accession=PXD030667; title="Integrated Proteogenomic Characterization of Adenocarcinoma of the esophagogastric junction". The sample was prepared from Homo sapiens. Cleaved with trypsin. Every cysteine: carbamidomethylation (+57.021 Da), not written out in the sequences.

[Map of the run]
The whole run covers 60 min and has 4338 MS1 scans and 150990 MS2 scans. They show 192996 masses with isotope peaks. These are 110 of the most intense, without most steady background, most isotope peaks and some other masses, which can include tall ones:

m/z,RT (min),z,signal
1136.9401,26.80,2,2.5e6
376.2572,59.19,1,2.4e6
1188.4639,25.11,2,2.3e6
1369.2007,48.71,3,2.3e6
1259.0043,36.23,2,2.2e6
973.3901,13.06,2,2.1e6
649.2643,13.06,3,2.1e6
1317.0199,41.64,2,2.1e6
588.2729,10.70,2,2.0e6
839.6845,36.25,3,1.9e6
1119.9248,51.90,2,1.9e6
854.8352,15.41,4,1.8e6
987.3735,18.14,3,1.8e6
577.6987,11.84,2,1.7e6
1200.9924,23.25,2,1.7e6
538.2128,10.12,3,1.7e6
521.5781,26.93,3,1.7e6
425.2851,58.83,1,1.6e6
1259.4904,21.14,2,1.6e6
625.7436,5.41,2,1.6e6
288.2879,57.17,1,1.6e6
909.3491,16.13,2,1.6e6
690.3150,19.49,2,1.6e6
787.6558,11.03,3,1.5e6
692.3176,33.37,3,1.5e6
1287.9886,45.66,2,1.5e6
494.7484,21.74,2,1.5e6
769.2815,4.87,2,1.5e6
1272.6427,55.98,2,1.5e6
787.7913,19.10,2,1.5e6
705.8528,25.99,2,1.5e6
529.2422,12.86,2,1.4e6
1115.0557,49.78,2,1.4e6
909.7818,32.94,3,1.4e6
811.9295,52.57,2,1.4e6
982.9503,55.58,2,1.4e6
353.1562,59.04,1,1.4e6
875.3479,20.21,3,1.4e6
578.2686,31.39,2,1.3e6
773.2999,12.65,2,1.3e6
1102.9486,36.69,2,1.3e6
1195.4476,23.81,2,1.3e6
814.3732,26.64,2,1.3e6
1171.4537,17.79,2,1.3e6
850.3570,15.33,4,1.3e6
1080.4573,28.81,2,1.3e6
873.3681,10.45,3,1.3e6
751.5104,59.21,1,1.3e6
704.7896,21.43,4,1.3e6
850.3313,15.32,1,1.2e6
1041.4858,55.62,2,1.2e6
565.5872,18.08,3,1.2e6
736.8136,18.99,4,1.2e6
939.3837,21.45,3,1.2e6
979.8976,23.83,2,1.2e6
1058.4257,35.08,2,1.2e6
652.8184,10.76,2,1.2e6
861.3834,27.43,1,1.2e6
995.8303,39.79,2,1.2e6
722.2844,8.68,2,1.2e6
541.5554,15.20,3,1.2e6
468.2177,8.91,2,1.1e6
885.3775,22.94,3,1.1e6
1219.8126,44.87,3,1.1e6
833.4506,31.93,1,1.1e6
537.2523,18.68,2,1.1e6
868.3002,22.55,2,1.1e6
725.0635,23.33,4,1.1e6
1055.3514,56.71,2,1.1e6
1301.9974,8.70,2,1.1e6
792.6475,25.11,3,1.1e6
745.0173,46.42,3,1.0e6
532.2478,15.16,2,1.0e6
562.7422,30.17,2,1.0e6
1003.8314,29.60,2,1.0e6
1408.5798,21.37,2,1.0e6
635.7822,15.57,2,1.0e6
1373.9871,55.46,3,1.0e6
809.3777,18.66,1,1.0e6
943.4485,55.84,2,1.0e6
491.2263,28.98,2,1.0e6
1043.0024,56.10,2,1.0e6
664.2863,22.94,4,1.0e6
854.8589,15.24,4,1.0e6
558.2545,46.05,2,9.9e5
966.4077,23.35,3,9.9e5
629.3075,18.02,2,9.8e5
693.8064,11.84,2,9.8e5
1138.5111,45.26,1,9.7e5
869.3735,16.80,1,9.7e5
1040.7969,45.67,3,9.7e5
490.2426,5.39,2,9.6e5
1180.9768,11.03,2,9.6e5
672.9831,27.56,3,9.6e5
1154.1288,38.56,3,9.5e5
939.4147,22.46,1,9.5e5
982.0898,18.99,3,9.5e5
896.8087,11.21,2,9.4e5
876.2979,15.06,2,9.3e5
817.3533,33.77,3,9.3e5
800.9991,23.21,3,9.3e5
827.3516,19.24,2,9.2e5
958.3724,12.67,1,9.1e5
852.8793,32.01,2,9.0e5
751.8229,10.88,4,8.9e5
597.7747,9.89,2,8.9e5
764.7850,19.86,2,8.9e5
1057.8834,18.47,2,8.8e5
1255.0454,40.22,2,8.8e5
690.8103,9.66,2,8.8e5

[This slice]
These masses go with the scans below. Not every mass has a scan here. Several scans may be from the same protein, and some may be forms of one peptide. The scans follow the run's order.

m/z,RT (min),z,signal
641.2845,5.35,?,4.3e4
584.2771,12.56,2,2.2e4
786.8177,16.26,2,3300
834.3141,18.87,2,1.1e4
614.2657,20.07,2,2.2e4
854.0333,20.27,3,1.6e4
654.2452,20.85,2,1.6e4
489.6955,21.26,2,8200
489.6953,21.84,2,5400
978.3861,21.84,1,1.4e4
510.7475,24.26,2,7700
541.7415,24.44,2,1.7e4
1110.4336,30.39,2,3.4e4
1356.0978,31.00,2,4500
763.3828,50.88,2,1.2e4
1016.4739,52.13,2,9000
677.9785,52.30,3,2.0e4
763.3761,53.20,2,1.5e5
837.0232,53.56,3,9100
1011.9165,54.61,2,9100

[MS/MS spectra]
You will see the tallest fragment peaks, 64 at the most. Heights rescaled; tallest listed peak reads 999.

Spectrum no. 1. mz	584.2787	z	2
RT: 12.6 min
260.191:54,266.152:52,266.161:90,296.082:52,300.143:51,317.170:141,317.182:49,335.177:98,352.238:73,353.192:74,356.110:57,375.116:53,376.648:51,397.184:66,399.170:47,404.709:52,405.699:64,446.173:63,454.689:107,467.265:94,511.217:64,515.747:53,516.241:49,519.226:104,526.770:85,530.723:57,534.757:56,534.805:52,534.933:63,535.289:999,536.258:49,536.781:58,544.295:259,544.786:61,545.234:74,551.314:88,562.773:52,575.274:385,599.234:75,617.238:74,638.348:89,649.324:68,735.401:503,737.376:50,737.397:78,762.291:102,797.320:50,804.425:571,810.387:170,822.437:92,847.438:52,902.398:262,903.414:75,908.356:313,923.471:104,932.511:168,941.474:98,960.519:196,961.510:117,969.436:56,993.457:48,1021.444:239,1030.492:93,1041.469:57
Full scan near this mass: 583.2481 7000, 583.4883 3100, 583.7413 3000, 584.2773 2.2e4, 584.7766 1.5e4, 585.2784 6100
Best candidate: HKS[Phospho]PSYQIK
Reliability: 99%
Peak annotations: 551.31 y4, 638.35 y5, 735.40 y6, 902.40 y7, 1030.49 y8, 515.75 y8^2, 266.16 b2, 617.24 b5, 908.36 b7, 454.69 b7^2, 1021.44 b8, 804.43 y7-H3PO4, 932.51 y8-H3PO4, 335.18 b3-H3PO4, 599.23 b5-H2O, 762.29 b6-H2O, 810.39 b7-H3PO4, 405.70 b7-H3PO4^2, 446.17 b7-NH3^2, 923.47 b8-H3PO4, 993.46 a8, 535.29 precursor-H3PO4^2, 575.27 precursor-H2O^2

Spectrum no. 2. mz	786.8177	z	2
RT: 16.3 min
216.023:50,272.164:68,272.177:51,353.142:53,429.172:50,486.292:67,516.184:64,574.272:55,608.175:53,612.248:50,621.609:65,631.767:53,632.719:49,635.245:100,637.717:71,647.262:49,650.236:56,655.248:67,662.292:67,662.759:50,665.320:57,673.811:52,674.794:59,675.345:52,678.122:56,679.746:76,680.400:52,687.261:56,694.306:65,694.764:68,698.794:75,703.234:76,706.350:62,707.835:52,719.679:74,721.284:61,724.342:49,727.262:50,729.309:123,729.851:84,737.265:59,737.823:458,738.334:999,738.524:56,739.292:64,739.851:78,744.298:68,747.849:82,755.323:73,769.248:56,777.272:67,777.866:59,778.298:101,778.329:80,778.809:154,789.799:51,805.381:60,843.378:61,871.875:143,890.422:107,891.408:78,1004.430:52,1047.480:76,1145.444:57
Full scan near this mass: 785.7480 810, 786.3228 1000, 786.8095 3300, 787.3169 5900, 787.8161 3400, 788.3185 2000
Best candidate: SPQDS[Phospho]SSEDSGQLR
Reliability: 40%
Also possible: SPQDSS[Phospho]SEDSGQLR (prob. 40%); SPQDSSS[Phospho]EDSGQLR (prob. 5%)
Too few site-determining ions to place the modification firmly.
Peak annotations, taking the likeliest candidate: 675.35 y6, 891.41 y8, 1145.44 y10, 694.76 y12^2, 769.25 b7, 1047.48 y10-H3PO4, 694.31 y13-H3PO4^2, 737.82 precursor-H3PO4^2, 778.30 precursor-NH3^2

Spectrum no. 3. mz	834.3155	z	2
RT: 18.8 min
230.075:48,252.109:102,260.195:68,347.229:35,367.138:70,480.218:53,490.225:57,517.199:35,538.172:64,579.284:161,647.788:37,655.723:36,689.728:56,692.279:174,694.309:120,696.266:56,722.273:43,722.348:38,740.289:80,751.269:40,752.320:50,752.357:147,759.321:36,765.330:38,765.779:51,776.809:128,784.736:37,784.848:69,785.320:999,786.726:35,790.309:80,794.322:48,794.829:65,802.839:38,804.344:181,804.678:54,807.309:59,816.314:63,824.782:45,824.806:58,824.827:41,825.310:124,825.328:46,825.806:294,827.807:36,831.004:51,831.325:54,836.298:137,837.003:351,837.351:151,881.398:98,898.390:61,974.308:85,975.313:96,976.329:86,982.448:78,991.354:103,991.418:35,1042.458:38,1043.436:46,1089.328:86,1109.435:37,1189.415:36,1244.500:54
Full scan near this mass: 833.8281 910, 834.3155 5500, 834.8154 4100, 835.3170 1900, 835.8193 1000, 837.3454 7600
Best candidate: HNDIVDS[Phospho]DSDAEDR
Reliability: 99%
Peak annotations: 490.23 y4, 692.28 y6, 807.31 y7, 974.31 y8, 1089.33 y9, 765.78 y13^2, 252.11 b2, 367.14 b3, 480.22 b4, 579.28 b5, 694.31 b6, 976.33 b8, 991.35 y9-H3PO4, 785.32 precursor-H3PO4^2, 825.31 precursor-H2O^2, 825.81 precursor-NH3^2, 230.08 int. ND, 975.31 y8 13C

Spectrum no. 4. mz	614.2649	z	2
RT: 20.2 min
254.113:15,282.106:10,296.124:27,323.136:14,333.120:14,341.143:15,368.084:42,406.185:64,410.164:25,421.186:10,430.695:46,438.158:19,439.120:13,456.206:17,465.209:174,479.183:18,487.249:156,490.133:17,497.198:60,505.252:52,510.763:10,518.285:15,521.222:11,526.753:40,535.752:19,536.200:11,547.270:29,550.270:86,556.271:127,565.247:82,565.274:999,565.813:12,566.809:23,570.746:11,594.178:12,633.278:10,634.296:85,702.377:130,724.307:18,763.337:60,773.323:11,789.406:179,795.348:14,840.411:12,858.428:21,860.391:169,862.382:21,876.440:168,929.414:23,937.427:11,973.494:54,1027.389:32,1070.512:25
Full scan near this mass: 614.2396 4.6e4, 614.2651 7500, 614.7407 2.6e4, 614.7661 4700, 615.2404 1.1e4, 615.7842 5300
Best candidate: SS[Phospho]PSSSPTLER
Reliability: 90%
Also possible: S[Phospho]SPSSSPTLER (prob. 5%)
Too few site-determining ions to place the modification firmly.
Peak annotations, taking the likeliest candidate: 518.29 y4, 702.38 y6, 789.41 y7, 876.44 y8, 973.49 y9, 487.25 y9^2, 570.75 y10^2, 439.12 b4, 858.43 y8-H2O, 254.11 b3-H3PO4, 341.14 b4-H3PO4, 565.27 precursor-H3PO4^2, 456.21 int. PSSSP

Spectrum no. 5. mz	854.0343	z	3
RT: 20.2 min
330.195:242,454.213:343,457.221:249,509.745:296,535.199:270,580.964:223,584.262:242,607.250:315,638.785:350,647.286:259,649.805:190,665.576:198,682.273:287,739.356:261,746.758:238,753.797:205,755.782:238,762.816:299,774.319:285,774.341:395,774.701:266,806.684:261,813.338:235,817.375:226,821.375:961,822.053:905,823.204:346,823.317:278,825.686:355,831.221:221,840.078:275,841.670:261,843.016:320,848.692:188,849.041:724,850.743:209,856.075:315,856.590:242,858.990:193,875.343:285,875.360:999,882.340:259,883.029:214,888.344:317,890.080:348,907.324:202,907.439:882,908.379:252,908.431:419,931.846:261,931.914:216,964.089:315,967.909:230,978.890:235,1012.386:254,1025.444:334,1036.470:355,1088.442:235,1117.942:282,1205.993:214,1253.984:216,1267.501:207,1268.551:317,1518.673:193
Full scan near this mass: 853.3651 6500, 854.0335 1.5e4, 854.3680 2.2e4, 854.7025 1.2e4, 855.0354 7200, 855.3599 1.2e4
Best candidate: AAKDS[Phospho]QGDTEALQEEPSHQEGPR
Reliability: 45%
Also possible: AAKDSQGDT[Phospho]EALQEEPSHQEGPR (prob. 10%)
Too few site-determining ions to place the modification firmly.
Peak annotations, taking the likeliest candidate: 907.44 y8, 1036.47 y9, 647.29 y11^2, 739.36 y13^2, 1267.50 b12, 762.82 b14^2, 509.75 y9-H2O^2, 638.79 y11-NH3^2, 931.91 y17-NH3^2, 535.20 b5-H2O, 753.80 b14-H2O^2, 978.89 b18-H2O^2, 821.38 precursor-H3PO4^3

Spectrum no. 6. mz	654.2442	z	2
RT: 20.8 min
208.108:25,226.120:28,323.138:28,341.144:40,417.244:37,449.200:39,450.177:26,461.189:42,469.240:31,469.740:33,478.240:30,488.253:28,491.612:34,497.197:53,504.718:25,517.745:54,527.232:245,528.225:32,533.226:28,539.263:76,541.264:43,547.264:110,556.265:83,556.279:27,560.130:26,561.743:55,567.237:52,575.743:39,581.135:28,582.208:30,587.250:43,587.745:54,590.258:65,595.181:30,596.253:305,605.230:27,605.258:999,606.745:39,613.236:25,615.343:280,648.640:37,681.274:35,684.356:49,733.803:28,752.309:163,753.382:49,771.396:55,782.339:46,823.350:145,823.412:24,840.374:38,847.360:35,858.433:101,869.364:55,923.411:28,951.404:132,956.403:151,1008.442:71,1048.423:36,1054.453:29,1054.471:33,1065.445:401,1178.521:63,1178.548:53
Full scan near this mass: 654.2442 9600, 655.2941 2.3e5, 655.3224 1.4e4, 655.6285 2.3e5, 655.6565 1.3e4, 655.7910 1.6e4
Compared with scan 4, this peptide measures about 79.96 Da heavier. Moved by the same mass, divided by the ion's charge: scan 4's y6 to 782.34, y7 to 869.36, y8 to 956.40, y9^2 to 527.23.
Best candidate: SS[Phospho]PSSS[Phospho]PTLER
Reliability: 90%
Also possible: S[Phospho]SPSSS[Phospho]PTLER (prob. 5%)
Too few site-determining ions to place the modification firmly.
Peak annotations, taking the likeliest candidate: 417.24 y3, 615.34 y5, 782.34 y6, 869.36 y7, 956.40 y8, 527.23 y9^2, 771.40 y7-H3PO4, 858.43 y8-H3PO4, 478.24 y9-H3PO4^2, 561.74 y10-H3PO4^2, 341.14 b4-H3PO4, 605.26 precursor-H3PO4^2

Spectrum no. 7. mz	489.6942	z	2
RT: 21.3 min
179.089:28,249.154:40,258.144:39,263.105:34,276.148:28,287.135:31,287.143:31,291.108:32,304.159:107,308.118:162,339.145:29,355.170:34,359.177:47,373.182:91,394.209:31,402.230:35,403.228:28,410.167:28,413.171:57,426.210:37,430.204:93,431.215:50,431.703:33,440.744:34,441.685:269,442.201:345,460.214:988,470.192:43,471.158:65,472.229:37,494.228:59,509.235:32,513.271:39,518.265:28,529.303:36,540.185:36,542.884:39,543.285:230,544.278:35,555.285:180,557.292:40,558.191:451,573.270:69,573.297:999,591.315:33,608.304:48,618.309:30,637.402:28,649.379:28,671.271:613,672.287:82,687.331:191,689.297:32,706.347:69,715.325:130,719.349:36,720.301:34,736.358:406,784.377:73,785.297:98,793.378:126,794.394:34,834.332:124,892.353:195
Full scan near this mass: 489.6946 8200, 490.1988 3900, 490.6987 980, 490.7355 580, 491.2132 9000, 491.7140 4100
Best candidate: SGYLSS[Phospho]ER
Reliability: 99%
Peak annotations: 304.16 y2, 471.16 y3, 558.19 y4, 671.27 y5, 834.33 y6, 308.12 b3, 287.14 y2-NH3, 373.18 y3-H3PO4, 460.21 y4-H3PO4, 540.19 y4-H2O, 573.30 y5-H3PO4, 736.36 y6-H3PO4, 793.38 y7-H3PO4

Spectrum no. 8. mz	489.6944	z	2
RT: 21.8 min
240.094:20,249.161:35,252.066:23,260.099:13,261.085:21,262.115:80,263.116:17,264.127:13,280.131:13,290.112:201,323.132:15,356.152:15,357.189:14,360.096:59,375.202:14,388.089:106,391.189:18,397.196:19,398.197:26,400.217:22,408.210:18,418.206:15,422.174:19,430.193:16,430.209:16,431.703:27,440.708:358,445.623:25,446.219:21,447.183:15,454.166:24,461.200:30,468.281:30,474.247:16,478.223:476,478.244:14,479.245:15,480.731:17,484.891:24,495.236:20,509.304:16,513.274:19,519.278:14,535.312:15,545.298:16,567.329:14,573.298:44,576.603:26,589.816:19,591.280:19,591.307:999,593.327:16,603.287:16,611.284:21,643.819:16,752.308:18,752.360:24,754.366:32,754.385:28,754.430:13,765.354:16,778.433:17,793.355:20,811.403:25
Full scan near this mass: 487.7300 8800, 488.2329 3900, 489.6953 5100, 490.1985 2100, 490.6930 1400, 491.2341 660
Best candidate: S[Phospho]GYLSSER
Reliability: 99%
Peak annotations: 391.19 y3, 478.22 y4, 591.31 y5, 754.37 y6, 811.40 y7, 388.09 b3, 461.20 y4-NH3, 573.30 y5-H2O, 397.20 y7-H2O^2, 290.11 b3-H3PO4, 360.10 a3, 440.71 precursor-H3PO4^2

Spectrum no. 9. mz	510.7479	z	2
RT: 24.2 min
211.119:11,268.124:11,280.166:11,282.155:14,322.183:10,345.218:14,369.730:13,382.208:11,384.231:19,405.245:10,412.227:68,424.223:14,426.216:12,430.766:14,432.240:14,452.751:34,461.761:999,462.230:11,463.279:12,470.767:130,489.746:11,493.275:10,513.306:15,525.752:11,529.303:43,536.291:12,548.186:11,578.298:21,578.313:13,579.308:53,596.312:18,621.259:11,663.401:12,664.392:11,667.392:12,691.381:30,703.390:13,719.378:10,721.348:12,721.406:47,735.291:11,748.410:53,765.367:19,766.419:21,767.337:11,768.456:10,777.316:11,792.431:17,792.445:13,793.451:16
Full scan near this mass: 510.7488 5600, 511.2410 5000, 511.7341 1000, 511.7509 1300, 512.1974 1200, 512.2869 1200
Best candidate: [Acetyl]-AAARPS[Phospho]LGR
Reliability: 99%
Peak annotations: 345.22 y3, 765.37 y6, 412.23 b4, 667.39 y6-H3PO4, 405.25 y8-H3PO4^2, 578.30 b6-H3PO4, 691.38 b7-H3PO4, 748.41 b8-H3PO4, 461.76 precursor-H3PO4^2

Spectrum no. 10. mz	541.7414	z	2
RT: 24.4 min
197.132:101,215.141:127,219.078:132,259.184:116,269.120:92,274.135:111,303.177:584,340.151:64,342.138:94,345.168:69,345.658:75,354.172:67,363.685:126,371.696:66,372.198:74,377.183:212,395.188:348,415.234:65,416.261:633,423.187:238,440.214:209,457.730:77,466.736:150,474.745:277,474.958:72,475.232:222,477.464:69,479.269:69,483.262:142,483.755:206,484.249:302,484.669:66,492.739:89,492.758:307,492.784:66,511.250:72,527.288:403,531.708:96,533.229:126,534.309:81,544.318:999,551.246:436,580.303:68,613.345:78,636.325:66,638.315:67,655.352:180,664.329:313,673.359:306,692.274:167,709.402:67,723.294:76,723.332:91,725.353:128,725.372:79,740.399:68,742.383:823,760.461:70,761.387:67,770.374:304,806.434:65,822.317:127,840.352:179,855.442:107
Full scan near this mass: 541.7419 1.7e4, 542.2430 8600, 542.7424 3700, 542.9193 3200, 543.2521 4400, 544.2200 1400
Best candidate: ELS[Phospho]EQIQR
Reliability: 99%
Peak annotations: 303.18 y2, 416.26 y3, 544.32 y4, 673.36 y5, 840.35 y6, 527.29 y4-NH3, 655.35 y5-H2O, 742.38 y6-H3PO4, 371.70 y6-H3PO4^2, 215.14 a2, 492.76 precursor-H3PO4^2, 533.23 precursor-NH3^2

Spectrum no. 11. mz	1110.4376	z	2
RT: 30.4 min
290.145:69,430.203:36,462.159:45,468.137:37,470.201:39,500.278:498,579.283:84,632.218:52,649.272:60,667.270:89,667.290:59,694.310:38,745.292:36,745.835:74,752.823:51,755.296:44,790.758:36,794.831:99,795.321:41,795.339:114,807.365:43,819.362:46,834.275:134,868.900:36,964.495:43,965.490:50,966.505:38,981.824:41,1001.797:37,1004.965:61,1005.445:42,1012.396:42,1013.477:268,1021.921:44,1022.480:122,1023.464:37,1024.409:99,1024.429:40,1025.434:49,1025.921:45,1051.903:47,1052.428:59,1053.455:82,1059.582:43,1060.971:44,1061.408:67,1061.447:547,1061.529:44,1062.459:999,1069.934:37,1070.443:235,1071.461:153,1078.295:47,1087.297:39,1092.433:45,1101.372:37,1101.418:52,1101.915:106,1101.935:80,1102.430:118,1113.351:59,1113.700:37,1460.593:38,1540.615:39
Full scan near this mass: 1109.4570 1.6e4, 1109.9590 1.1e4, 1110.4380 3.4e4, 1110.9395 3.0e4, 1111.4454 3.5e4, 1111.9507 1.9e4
Best candidate: GDSEAGDSDYDLGRDS[Phospho]PIDR
Reliability: 90%
Peak annotations: 290.15 y2, 500.28 y4, 667.29 y5, 794.83 y13^2, 1024.41 y18^2, 632.22 b7, 834.28 b9, 649.27 y5-H2O, 745.84 y13-H3PO4^2, 1061.45 precursor-H3PO4^2, 1101.42 precursor-H2O^2, 1101.94 precursor-NH3^2, 795.34 y13^2 13C, 1101.92 precursor-H2O^2 13C, 1102.43 precursor-NH3^2 13C

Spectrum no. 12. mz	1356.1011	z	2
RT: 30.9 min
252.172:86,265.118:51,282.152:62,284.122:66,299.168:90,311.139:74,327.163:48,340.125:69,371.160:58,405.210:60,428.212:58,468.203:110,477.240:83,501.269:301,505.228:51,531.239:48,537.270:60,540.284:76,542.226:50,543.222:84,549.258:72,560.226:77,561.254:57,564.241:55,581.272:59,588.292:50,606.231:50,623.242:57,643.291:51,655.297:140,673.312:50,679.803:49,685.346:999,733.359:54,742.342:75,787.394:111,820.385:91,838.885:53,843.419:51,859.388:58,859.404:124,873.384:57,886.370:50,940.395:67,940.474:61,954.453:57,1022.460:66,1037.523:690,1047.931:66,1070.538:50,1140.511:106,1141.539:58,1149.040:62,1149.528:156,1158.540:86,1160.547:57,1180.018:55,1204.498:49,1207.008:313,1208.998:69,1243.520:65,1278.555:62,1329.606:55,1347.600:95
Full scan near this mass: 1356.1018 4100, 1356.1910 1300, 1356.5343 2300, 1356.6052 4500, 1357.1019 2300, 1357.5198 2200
Best candidate: QAVPSGSSGSLSTSSSSS[Phospho]PPGTPSPADAK
Reliability: 50%
Also possible: QAVPSGSSGSLSTSSS[Phospho]SSPPGTPSPADAK (prob. 10%); QAVPSGSSGSLSTSSSS[Phospho]SPPGTPSPADAK (prob. 10%); QAVPSGSSGSLSTSS[Phospho]SSSPPGTPSPADAK (prob. 5%)
Too few site-determining ions to place the modification firmly.
Peak annotations, taking the likeliest candidate: 501.27 y5, 588.29 y6, 685.35 y7, 843.42 y9, 940.47 y10, 1037.52 y11, 1207.01 y26^2, 299.17 b3, 540.28 b6, 954.45 b11-NH3, 1141.54 b13-H2O, 1347.60 precursor-NH3^2, 284.12 int. PAD

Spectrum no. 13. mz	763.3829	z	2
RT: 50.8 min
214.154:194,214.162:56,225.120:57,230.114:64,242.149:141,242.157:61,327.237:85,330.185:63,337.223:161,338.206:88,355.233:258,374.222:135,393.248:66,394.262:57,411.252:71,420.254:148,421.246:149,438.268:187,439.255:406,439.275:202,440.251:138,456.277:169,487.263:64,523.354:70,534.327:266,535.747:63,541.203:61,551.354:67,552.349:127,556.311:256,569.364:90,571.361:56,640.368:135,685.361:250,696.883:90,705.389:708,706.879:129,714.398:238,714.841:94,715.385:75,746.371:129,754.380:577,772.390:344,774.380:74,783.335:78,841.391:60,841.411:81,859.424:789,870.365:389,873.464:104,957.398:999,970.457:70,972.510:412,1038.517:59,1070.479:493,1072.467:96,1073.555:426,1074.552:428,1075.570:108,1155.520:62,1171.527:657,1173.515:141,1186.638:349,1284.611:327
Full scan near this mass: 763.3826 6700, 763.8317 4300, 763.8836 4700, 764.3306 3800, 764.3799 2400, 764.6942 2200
Best candidate: QLLTLSSELS[Phospho]QAR
Reliability: 99%
Peak annotations: 541.20 y4, 783.34 y6, 870.37 y7, 957.40 y8, 1070.48 y9, 535.75 y9^2, 1171.53 y10, 1284.61 y11, 242.15 b2, 355.23 b3, 456.28 b4, 569.36 b5, 556.31 y5-H3PO4, 685.36 y6-H3PO4, 772.39 y7-H3PO4, 859.42 y8-H3PO4, 972.51 y9-H3PO4, 1073.56 y10-H3PO4, 1186.64 y11-H3PO4, 225.12 b2-NH3, 337.22 b3-H2O, 338.21 b3-NH3, 438.27 b4-H2O, 439.26 b4-NH3, 551.35 b5-H2O, 214.15 a2, 327.24 a3, 714.40 precursor-H3PO4^2, 754.38 precursor-H2O^2, 1074.55 y10-H3PO4 13C

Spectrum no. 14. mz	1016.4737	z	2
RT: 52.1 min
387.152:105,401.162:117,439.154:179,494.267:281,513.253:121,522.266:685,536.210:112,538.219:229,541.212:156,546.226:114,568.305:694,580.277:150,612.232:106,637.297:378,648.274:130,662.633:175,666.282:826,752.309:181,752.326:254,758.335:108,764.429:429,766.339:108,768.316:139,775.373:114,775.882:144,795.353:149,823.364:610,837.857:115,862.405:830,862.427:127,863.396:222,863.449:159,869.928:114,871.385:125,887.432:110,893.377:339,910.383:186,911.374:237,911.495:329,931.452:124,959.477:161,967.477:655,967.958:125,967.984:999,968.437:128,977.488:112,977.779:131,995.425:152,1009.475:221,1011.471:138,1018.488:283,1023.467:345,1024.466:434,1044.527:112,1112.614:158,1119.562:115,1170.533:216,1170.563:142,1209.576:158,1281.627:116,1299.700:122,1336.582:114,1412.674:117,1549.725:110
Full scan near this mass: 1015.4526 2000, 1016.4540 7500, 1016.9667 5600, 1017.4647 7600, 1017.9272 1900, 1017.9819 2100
Best candidate: GDLVHDDASIFPVPSAS[Phospho]PK
Reliability: 75%
Also possible: GDLVHDDASIFPVPS[Phospho]ASPK (prob. 25%)
Too few site-determining ions to place the modification firmly.
Peak annotations, taking the likeliest candidate: 666.28 y6, 862.41 y8, 1009.48 y9, 1209.58 y11, 522.27 b5, 637.30 b6, 752.33 b7, 823.36 b8, 910.38 b9, 1023.47 b10, 1170.53 b11, 775.88 b15^2, 568.31 y6-H3PO4, 648.27 y6-H2O, 764.43 y8-H3PO4, 911.50 y9-H3PO4, 775.37 y15-H3PO4^2, 967.48 precursor-H3PO4^2, 439.15 int. HDDA, 967.98 precursor-H3PO4^2 13C, 1024.47 b10 13C

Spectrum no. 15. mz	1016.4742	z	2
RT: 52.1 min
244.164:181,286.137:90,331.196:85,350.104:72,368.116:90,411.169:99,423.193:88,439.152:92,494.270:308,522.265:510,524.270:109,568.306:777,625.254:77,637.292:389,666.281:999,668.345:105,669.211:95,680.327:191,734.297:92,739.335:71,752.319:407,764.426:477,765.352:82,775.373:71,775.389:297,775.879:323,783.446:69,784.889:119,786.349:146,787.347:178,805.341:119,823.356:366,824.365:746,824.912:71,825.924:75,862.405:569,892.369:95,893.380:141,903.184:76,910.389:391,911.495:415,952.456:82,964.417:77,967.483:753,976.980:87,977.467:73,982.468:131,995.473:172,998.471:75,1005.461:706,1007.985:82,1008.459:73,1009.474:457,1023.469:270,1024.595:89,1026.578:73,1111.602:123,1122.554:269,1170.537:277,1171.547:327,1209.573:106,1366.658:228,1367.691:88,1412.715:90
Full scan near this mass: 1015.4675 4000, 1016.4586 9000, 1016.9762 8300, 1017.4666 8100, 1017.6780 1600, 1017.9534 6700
Best candidate: GDLVHDDASIFPVPSAS[Phospho]PK
Reliability: 65%
Also possible: GDLVHDDASIFPVPS[Phospho]ASPK (prob. 35%)
Too few site-determining ions to place the modification firmly.
Peak annotations, taking the likeliest candidate: 244.16 y2, 666.28 y6, 765.35 y7, 862.41 y8, 1009.47 y9, 1122.55 y10, 1209.57 y11, 824.37 y15^2, 286.14 b3, 522.27 b5, 637.29 b6, 752.32 b7, 823.36 b8, 910.39 b9, 1023.47 b10, 1170.54 b11, 1366.66 b13, 775.88 b15^2, 568.31 y6-H3PO4, 764.43 y8-H3PO4, 911.50 y9-H3PO4, 1111.60 y11-H3PO4, 1412.72 y14-H3PO4, 775.39 y15-H3PO4^2, 824.91 y16-H3PO4^2, 734.30 b7-H2O, 805.34 b8-H2O, 892.37 b9-H2O, 1005.46 b10-H2O, 494.27 a5, 995.47 a10, 967.48 precursor-H3PO4^2, 368.12 int. HDD, 439.15 int. HDDA, 1171.55 b11 13C

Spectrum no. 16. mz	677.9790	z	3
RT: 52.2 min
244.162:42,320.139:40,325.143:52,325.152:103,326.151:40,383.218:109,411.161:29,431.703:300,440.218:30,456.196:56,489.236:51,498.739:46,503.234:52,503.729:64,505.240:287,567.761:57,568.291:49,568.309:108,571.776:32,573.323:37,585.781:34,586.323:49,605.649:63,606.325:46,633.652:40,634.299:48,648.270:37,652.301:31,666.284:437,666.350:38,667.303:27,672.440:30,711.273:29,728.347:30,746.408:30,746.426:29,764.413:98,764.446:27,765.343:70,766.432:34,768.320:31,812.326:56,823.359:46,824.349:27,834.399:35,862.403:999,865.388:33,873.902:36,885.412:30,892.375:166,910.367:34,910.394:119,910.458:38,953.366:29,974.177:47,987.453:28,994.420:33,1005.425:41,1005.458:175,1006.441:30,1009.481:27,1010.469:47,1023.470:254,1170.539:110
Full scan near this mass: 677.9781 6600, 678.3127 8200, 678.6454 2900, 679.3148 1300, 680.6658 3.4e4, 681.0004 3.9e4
Best candidate: GDLVHDDASIFPVPSAS[Phospho]PK
Reliability: 95%
Peak annotations: 244.16 y2, 411.16 y3, 666.28 y6, 765.34 y7, 862.40 y8, 431.70 y8^2, 1009.48 y9, 505.24 y9^2, 873.90 y16^2, 823.36 b8, 910.39 b9, 1023.47 b10, 1170.54 b11, 585.78 b11^2, 634.30 b12^2, 568.31 y6-H3PO4, 648.27 y6-H2O, 865.39 y16-NH3^2, 892.38 b9-H2O, 1005.46 b10-H2O, 503.23 b10-H2O^2

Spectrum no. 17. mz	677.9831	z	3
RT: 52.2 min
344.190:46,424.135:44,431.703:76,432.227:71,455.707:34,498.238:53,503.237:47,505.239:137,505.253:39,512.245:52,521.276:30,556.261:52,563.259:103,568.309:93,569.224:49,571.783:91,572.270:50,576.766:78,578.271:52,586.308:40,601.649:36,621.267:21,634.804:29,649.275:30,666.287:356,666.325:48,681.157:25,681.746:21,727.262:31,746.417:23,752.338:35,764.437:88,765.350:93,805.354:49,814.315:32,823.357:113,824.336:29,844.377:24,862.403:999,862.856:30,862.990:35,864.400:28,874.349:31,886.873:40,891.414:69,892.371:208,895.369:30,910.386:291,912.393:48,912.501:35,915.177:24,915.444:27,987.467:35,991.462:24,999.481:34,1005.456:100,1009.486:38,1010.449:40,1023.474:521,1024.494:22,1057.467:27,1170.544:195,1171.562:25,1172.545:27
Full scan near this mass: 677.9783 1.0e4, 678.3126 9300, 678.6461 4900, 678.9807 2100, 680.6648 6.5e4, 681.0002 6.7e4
The same precursor as scan 16 and at about the same time. Shared peaks include scan 16's b10, b11, y6, y7, y8, y8^2, y9 and y9^2.
Best candidate: GDLVHDDASIFPVPSAS[Phospho]PK
Reliability: 80%
Also possible: GDLVHDDASIFPVPS[Phospho]ASPK (prob. 10%)
Too few site-determining ions to place the modification firmly.
Peak annotations, taking the likeliest candidate: 569.22 y5, 666.29 y6, 765.35 y7, 862.40 y8, 431.70 y8^2, 1009.49 y9, 505.24 y9^2, 823.36 b8, 910.39 b9, 455.71 b9^2, 1023.47 b10, 512.25 b10^2, 1170.54 b11, 568.31 y6-H3PO4, 764.44 y8-H3PO4, 991.46 y9-H2O, 805.35 b8-H2O, 892.37 b9-H2O, 1005.46 b10-H2O, 503.24 b10-H2O^2, 576.77 b11-H2O^2

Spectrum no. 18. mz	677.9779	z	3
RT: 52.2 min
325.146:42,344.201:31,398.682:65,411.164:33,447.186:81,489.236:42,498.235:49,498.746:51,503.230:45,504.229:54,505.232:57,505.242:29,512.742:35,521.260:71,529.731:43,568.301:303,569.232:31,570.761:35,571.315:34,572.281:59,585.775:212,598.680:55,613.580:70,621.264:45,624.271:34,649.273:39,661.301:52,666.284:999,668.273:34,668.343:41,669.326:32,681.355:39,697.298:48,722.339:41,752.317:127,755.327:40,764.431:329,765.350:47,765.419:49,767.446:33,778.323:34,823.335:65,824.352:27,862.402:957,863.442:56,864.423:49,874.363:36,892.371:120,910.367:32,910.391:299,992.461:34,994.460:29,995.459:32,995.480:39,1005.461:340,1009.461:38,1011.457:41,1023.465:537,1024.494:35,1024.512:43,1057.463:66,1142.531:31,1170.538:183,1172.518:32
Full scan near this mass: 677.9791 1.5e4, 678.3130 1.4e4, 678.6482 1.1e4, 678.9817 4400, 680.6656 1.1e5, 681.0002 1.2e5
The same precursor as scan 16 and at about the same time. Recurring here: that scan's b11, b11^2, y3, y6, y7, y8, y9 and y9^2.
Best candidate: GDLVHDDASIFPVPSAS[Phospho]PK
Reliability: 85%
Peak annotations: 411.16 y3, 569.23 y5, 666.28 y6, 765.35 y7, 862.40 y8, 1009.46 y9, 505.24 y9^2, 752.32 b7, 910.39 b9, 1023.47 b10, 1170.54 b11, 585.78 b11^2, 568.30 y6-H3PO4, 764.43 y8-H3PO4, 992.46 y9-NH3, 892.37 b9-H2O, 1005.46 b10-H2O, 503.23 b10-H2O^2, 995.48 a10

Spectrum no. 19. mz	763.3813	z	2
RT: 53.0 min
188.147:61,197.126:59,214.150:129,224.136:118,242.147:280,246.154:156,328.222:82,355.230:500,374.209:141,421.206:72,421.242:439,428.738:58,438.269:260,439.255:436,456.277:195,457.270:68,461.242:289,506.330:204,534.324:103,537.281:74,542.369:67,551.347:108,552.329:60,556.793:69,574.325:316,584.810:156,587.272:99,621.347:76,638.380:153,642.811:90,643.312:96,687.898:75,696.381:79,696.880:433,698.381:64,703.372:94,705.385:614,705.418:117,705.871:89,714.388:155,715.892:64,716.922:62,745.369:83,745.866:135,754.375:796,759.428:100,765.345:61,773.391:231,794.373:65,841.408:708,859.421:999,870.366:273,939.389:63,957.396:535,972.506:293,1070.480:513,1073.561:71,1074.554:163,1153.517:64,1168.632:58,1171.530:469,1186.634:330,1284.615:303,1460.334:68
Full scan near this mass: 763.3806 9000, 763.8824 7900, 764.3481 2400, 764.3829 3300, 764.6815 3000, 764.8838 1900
The same precursor as scan 13, but 2 min later. A modification may sit on another residue here, which would move the fragments between the two sites. Recurring here: that scan's b2, b3, b4, y7, y8, y9, y10 and y11.
Best candidate: QLLTLSS[Phospho]ELSQAR
Reliability: 98%
Peak annotations: 246.15 y2, 374.21 y3, 461.24 y4, 574.33 y5, 703.37 y6, 870.37 y7, 957.40 y8, 1070.48 y9, 1171.53 y10, 1284.62 y11, 642.81 y11^2, 242.15 b2, 355.23 b3, 456.28 b4, 859.42 y8-H3PO4, 939.39 y8-H2O, 972.51 y9-H3PO4, 1073.56 y10-H3PO4, 1153.52 y10-H2O, 537.28 y10-H3PO4^2, 1186.63 y11-H3PO4, 224.14 b2-H2O, 438.27 b4-H2O, 439.26 b4-NH3, 551.35 b5-H2O, 552.33 b5-NH3, 638.38 b6-H2O, 214.15 a2, 714.39 precursor-H3PO4^2, 754.38 precursor-H2O^2, 328.22 int. LLT, 643.31 y11^2 13C

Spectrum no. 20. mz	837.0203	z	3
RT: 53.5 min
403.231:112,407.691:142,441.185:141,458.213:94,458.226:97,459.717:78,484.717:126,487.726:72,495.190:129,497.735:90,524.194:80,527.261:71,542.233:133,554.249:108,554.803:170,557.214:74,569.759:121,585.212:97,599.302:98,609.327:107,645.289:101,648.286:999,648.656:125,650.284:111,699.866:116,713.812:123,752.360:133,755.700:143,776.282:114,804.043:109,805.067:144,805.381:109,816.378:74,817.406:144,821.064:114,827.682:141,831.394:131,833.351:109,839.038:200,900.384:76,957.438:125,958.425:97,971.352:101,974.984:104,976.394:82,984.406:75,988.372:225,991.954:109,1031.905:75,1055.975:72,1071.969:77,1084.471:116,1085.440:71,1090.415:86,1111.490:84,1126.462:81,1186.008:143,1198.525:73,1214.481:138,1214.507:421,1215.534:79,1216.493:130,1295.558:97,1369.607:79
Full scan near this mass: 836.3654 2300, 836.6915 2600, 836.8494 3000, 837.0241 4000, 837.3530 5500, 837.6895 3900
Best candidate: VLGHSDQCWMPPLPS[Phospho]PSSDYR
Reliability: 25%
Also possible: VLGHSDQCWMPPLPSPSSDY[Phospho]R (prob. 20%); VLGHSDQCWMPPLPSPSS[Phospho]DYR (prob. 5%); VLGHSDQCWMPPLPSPS[Phospho]SDYR (prob. 5%)
Too few site-determining ions to place the modification firmly.
Peak annotations, taking the likeliest candidate: 988.37 y8, 1198.53 y10, 1295.56 y11, 648.29 y11^2, 713.81 y12^2, 542.23 b9^2, 1214.51 b10, 971.35 y8-NH3, 599.30 y11-H3PO4^2, 752.36 b13-H2O^2

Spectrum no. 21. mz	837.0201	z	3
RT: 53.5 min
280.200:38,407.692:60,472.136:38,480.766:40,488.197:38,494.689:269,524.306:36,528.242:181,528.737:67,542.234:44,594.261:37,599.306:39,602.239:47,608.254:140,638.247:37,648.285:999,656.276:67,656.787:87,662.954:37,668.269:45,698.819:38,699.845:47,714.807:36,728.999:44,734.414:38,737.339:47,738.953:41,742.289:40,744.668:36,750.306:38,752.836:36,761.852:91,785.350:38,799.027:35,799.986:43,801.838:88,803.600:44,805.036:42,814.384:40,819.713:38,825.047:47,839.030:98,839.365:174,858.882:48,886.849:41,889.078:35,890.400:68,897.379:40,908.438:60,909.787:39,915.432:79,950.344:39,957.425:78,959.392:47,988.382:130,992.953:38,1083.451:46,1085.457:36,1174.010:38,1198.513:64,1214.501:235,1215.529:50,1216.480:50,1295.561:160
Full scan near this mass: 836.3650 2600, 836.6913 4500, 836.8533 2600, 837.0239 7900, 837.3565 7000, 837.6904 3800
Best candidate: VLGHSDQCWMPPLPS[Phospho]PSSDYR
Reliability: 40%
Also possible: VLGHSDQCWMPPLPSPSS[Phospho]DYR (prob. 25%); VLGHSDQCWMPPLPSPS[Phospho]SDYR (prob. 20%)
Too few site-determining ions to place the modification firmly.
Peak annotations, taking the likeliest candidate: 988.38 y8, 494.69 y8^2, 1198.51 y10, 1295.56 y11, 648.29 y11^2, 886.85 y14^2, 737.34 b7, 897.38 b8, 1083.45 b9, 542.23 b9^2, 1214.50 b10, 656.28 b11^2, 890.40 y8-H3PO4, 599.31 y11-H3PO4^2, 959.39 y16-H3PO4^2, 752.84 b13-NH3^2

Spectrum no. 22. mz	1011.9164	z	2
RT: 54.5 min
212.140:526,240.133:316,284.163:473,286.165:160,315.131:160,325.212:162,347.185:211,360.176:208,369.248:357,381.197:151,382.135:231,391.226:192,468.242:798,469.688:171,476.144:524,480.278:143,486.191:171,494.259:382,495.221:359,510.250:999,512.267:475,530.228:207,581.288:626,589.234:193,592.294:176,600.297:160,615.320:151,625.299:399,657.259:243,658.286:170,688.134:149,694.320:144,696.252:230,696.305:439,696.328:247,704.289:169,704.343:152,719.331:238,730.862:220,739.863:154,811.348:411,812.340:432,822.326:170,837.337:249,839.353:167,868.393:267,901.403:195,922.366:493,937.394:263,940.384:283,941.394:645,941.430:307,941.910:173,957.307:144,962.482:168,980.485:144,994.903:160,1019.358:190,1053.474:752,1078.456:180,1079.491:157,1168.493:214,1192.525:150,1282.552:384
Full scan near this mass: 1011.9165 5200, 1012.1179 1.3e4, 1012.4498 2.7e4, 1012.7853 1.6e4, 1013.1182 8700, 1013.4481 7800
Best candidate: TS[Phospho]LIDMNDIEDDAYAEK
Reliability: 60%
Also possible: T[Phospho]SLIDMNDIEDDAYAEK (prob. 35%)
Too few site-determining ions to place the modification firmly.
Peak annotations, taking the likeliest candidate: 510.25 y4, 581.29 y5, 696.33 y6, 811.35 y7, 940.38 y8, 1053.47 y9, 1168.49 y10, 1282.55 y11, 382.14 b3, 495.22 b4, 922.37 y8-H2O, 812.34 y14-H2O^2, 284.16 b3-H3PO4, 512.27 b5-H3PO4, 837.34 b7-H2O, 476.14 int. DMND

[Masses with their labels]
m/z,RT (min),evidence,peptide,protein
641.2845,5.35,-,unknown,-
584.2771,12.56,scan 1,HKS[Phospho]PSYQIK,ANAPC1
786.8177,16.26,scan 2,SPQDS[Phospho]SSEDSGQLR (site uncertain),FER1L6
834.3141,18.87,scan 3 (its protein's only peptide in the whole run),HNDIVDS[Phospho]DSDAEDR,NOP14 (rests on one peptide)
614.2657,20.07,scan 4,SS[Phospho]PSSSPTLER (site uncertain),PCDH18
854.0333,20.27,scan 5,AAKDS[Phospho]QGDTEALQEEPSHQEGPR (only a guess),"FER1L6, if the peptide is right"
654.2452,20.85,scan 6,SS[Phospho]PSSS[Phospho]PTLER (site uncertain),PCDH18
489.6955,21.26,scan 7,SGYLSS[Phospho]ER,EZR
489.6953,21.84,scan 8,S[Phospho]GYLSSER,EZR
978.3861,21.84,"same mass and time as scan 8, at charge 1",S[Phospho]GYLSSER,EZR
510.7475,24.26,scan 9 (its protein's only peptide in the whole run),[Acetyl]-AAARPS[Phospho]LGR,ISOC2 (rests on one peptide)
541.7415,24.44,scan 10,ELS[Phospho]EQIQR,EZR
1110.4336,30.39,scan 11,GDSEAGDSDYDLGRDS[Phospho]PIDR,PCDH18
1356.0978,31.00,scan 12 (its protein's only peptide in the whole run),QAVPSGSSGSLSTSSSSS[Phospho]PPGTPSPADAK (uncertain),"CEBPB, if the peptide is right (rests on one peptide)"
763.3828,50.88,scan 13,QLLTLSSELS[Phospho]QAR,EZR
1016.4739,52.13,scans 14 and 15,GDLVHDDASIFPVPSAS[Phospho]PK (site uncertain),FER1L6
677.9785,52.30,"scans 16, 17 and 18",GDLVHDDASIFPVPSAS[Phospho]PK,FER1L6
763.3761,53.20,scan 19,QLLTLSS[Phospho]ELSQAR,EZR
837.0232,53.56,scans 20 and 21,VLGHSDQCWMPPLPS[Phospho]PSSDYR (site uncertain),PCDH18
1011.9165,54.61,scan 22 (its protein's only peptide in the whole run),TS[Phospho]LIDMNDIEDDAYAEK (site uncertain),FBXL4 (rests on one peptide)

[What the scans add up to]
- Scans 2, 14, 15, 16, 17 and 18: 2 peptides of Fer-1-like protein 6 (FER1L6, Q2WGJ9). These scans cover residues 46-64 and 1330-1343 of its 1857 residues. Scan 5 may belong here too.
- Scans 4, 6, 11 and 21: 3 peptides of Protocadherin-18 (PCDH18, Q9HCL0). These scans cover residues 777-787, 876-895 and 924-944 of its 1135 residues. Scan 20 may belong here too.
- Scans 7, 8, 10, 13 and 19: 3 peptides of Ezrin (EZR, P15311). These scans cover residues 144-151, 364-371 and 530-542 of its 586 residues.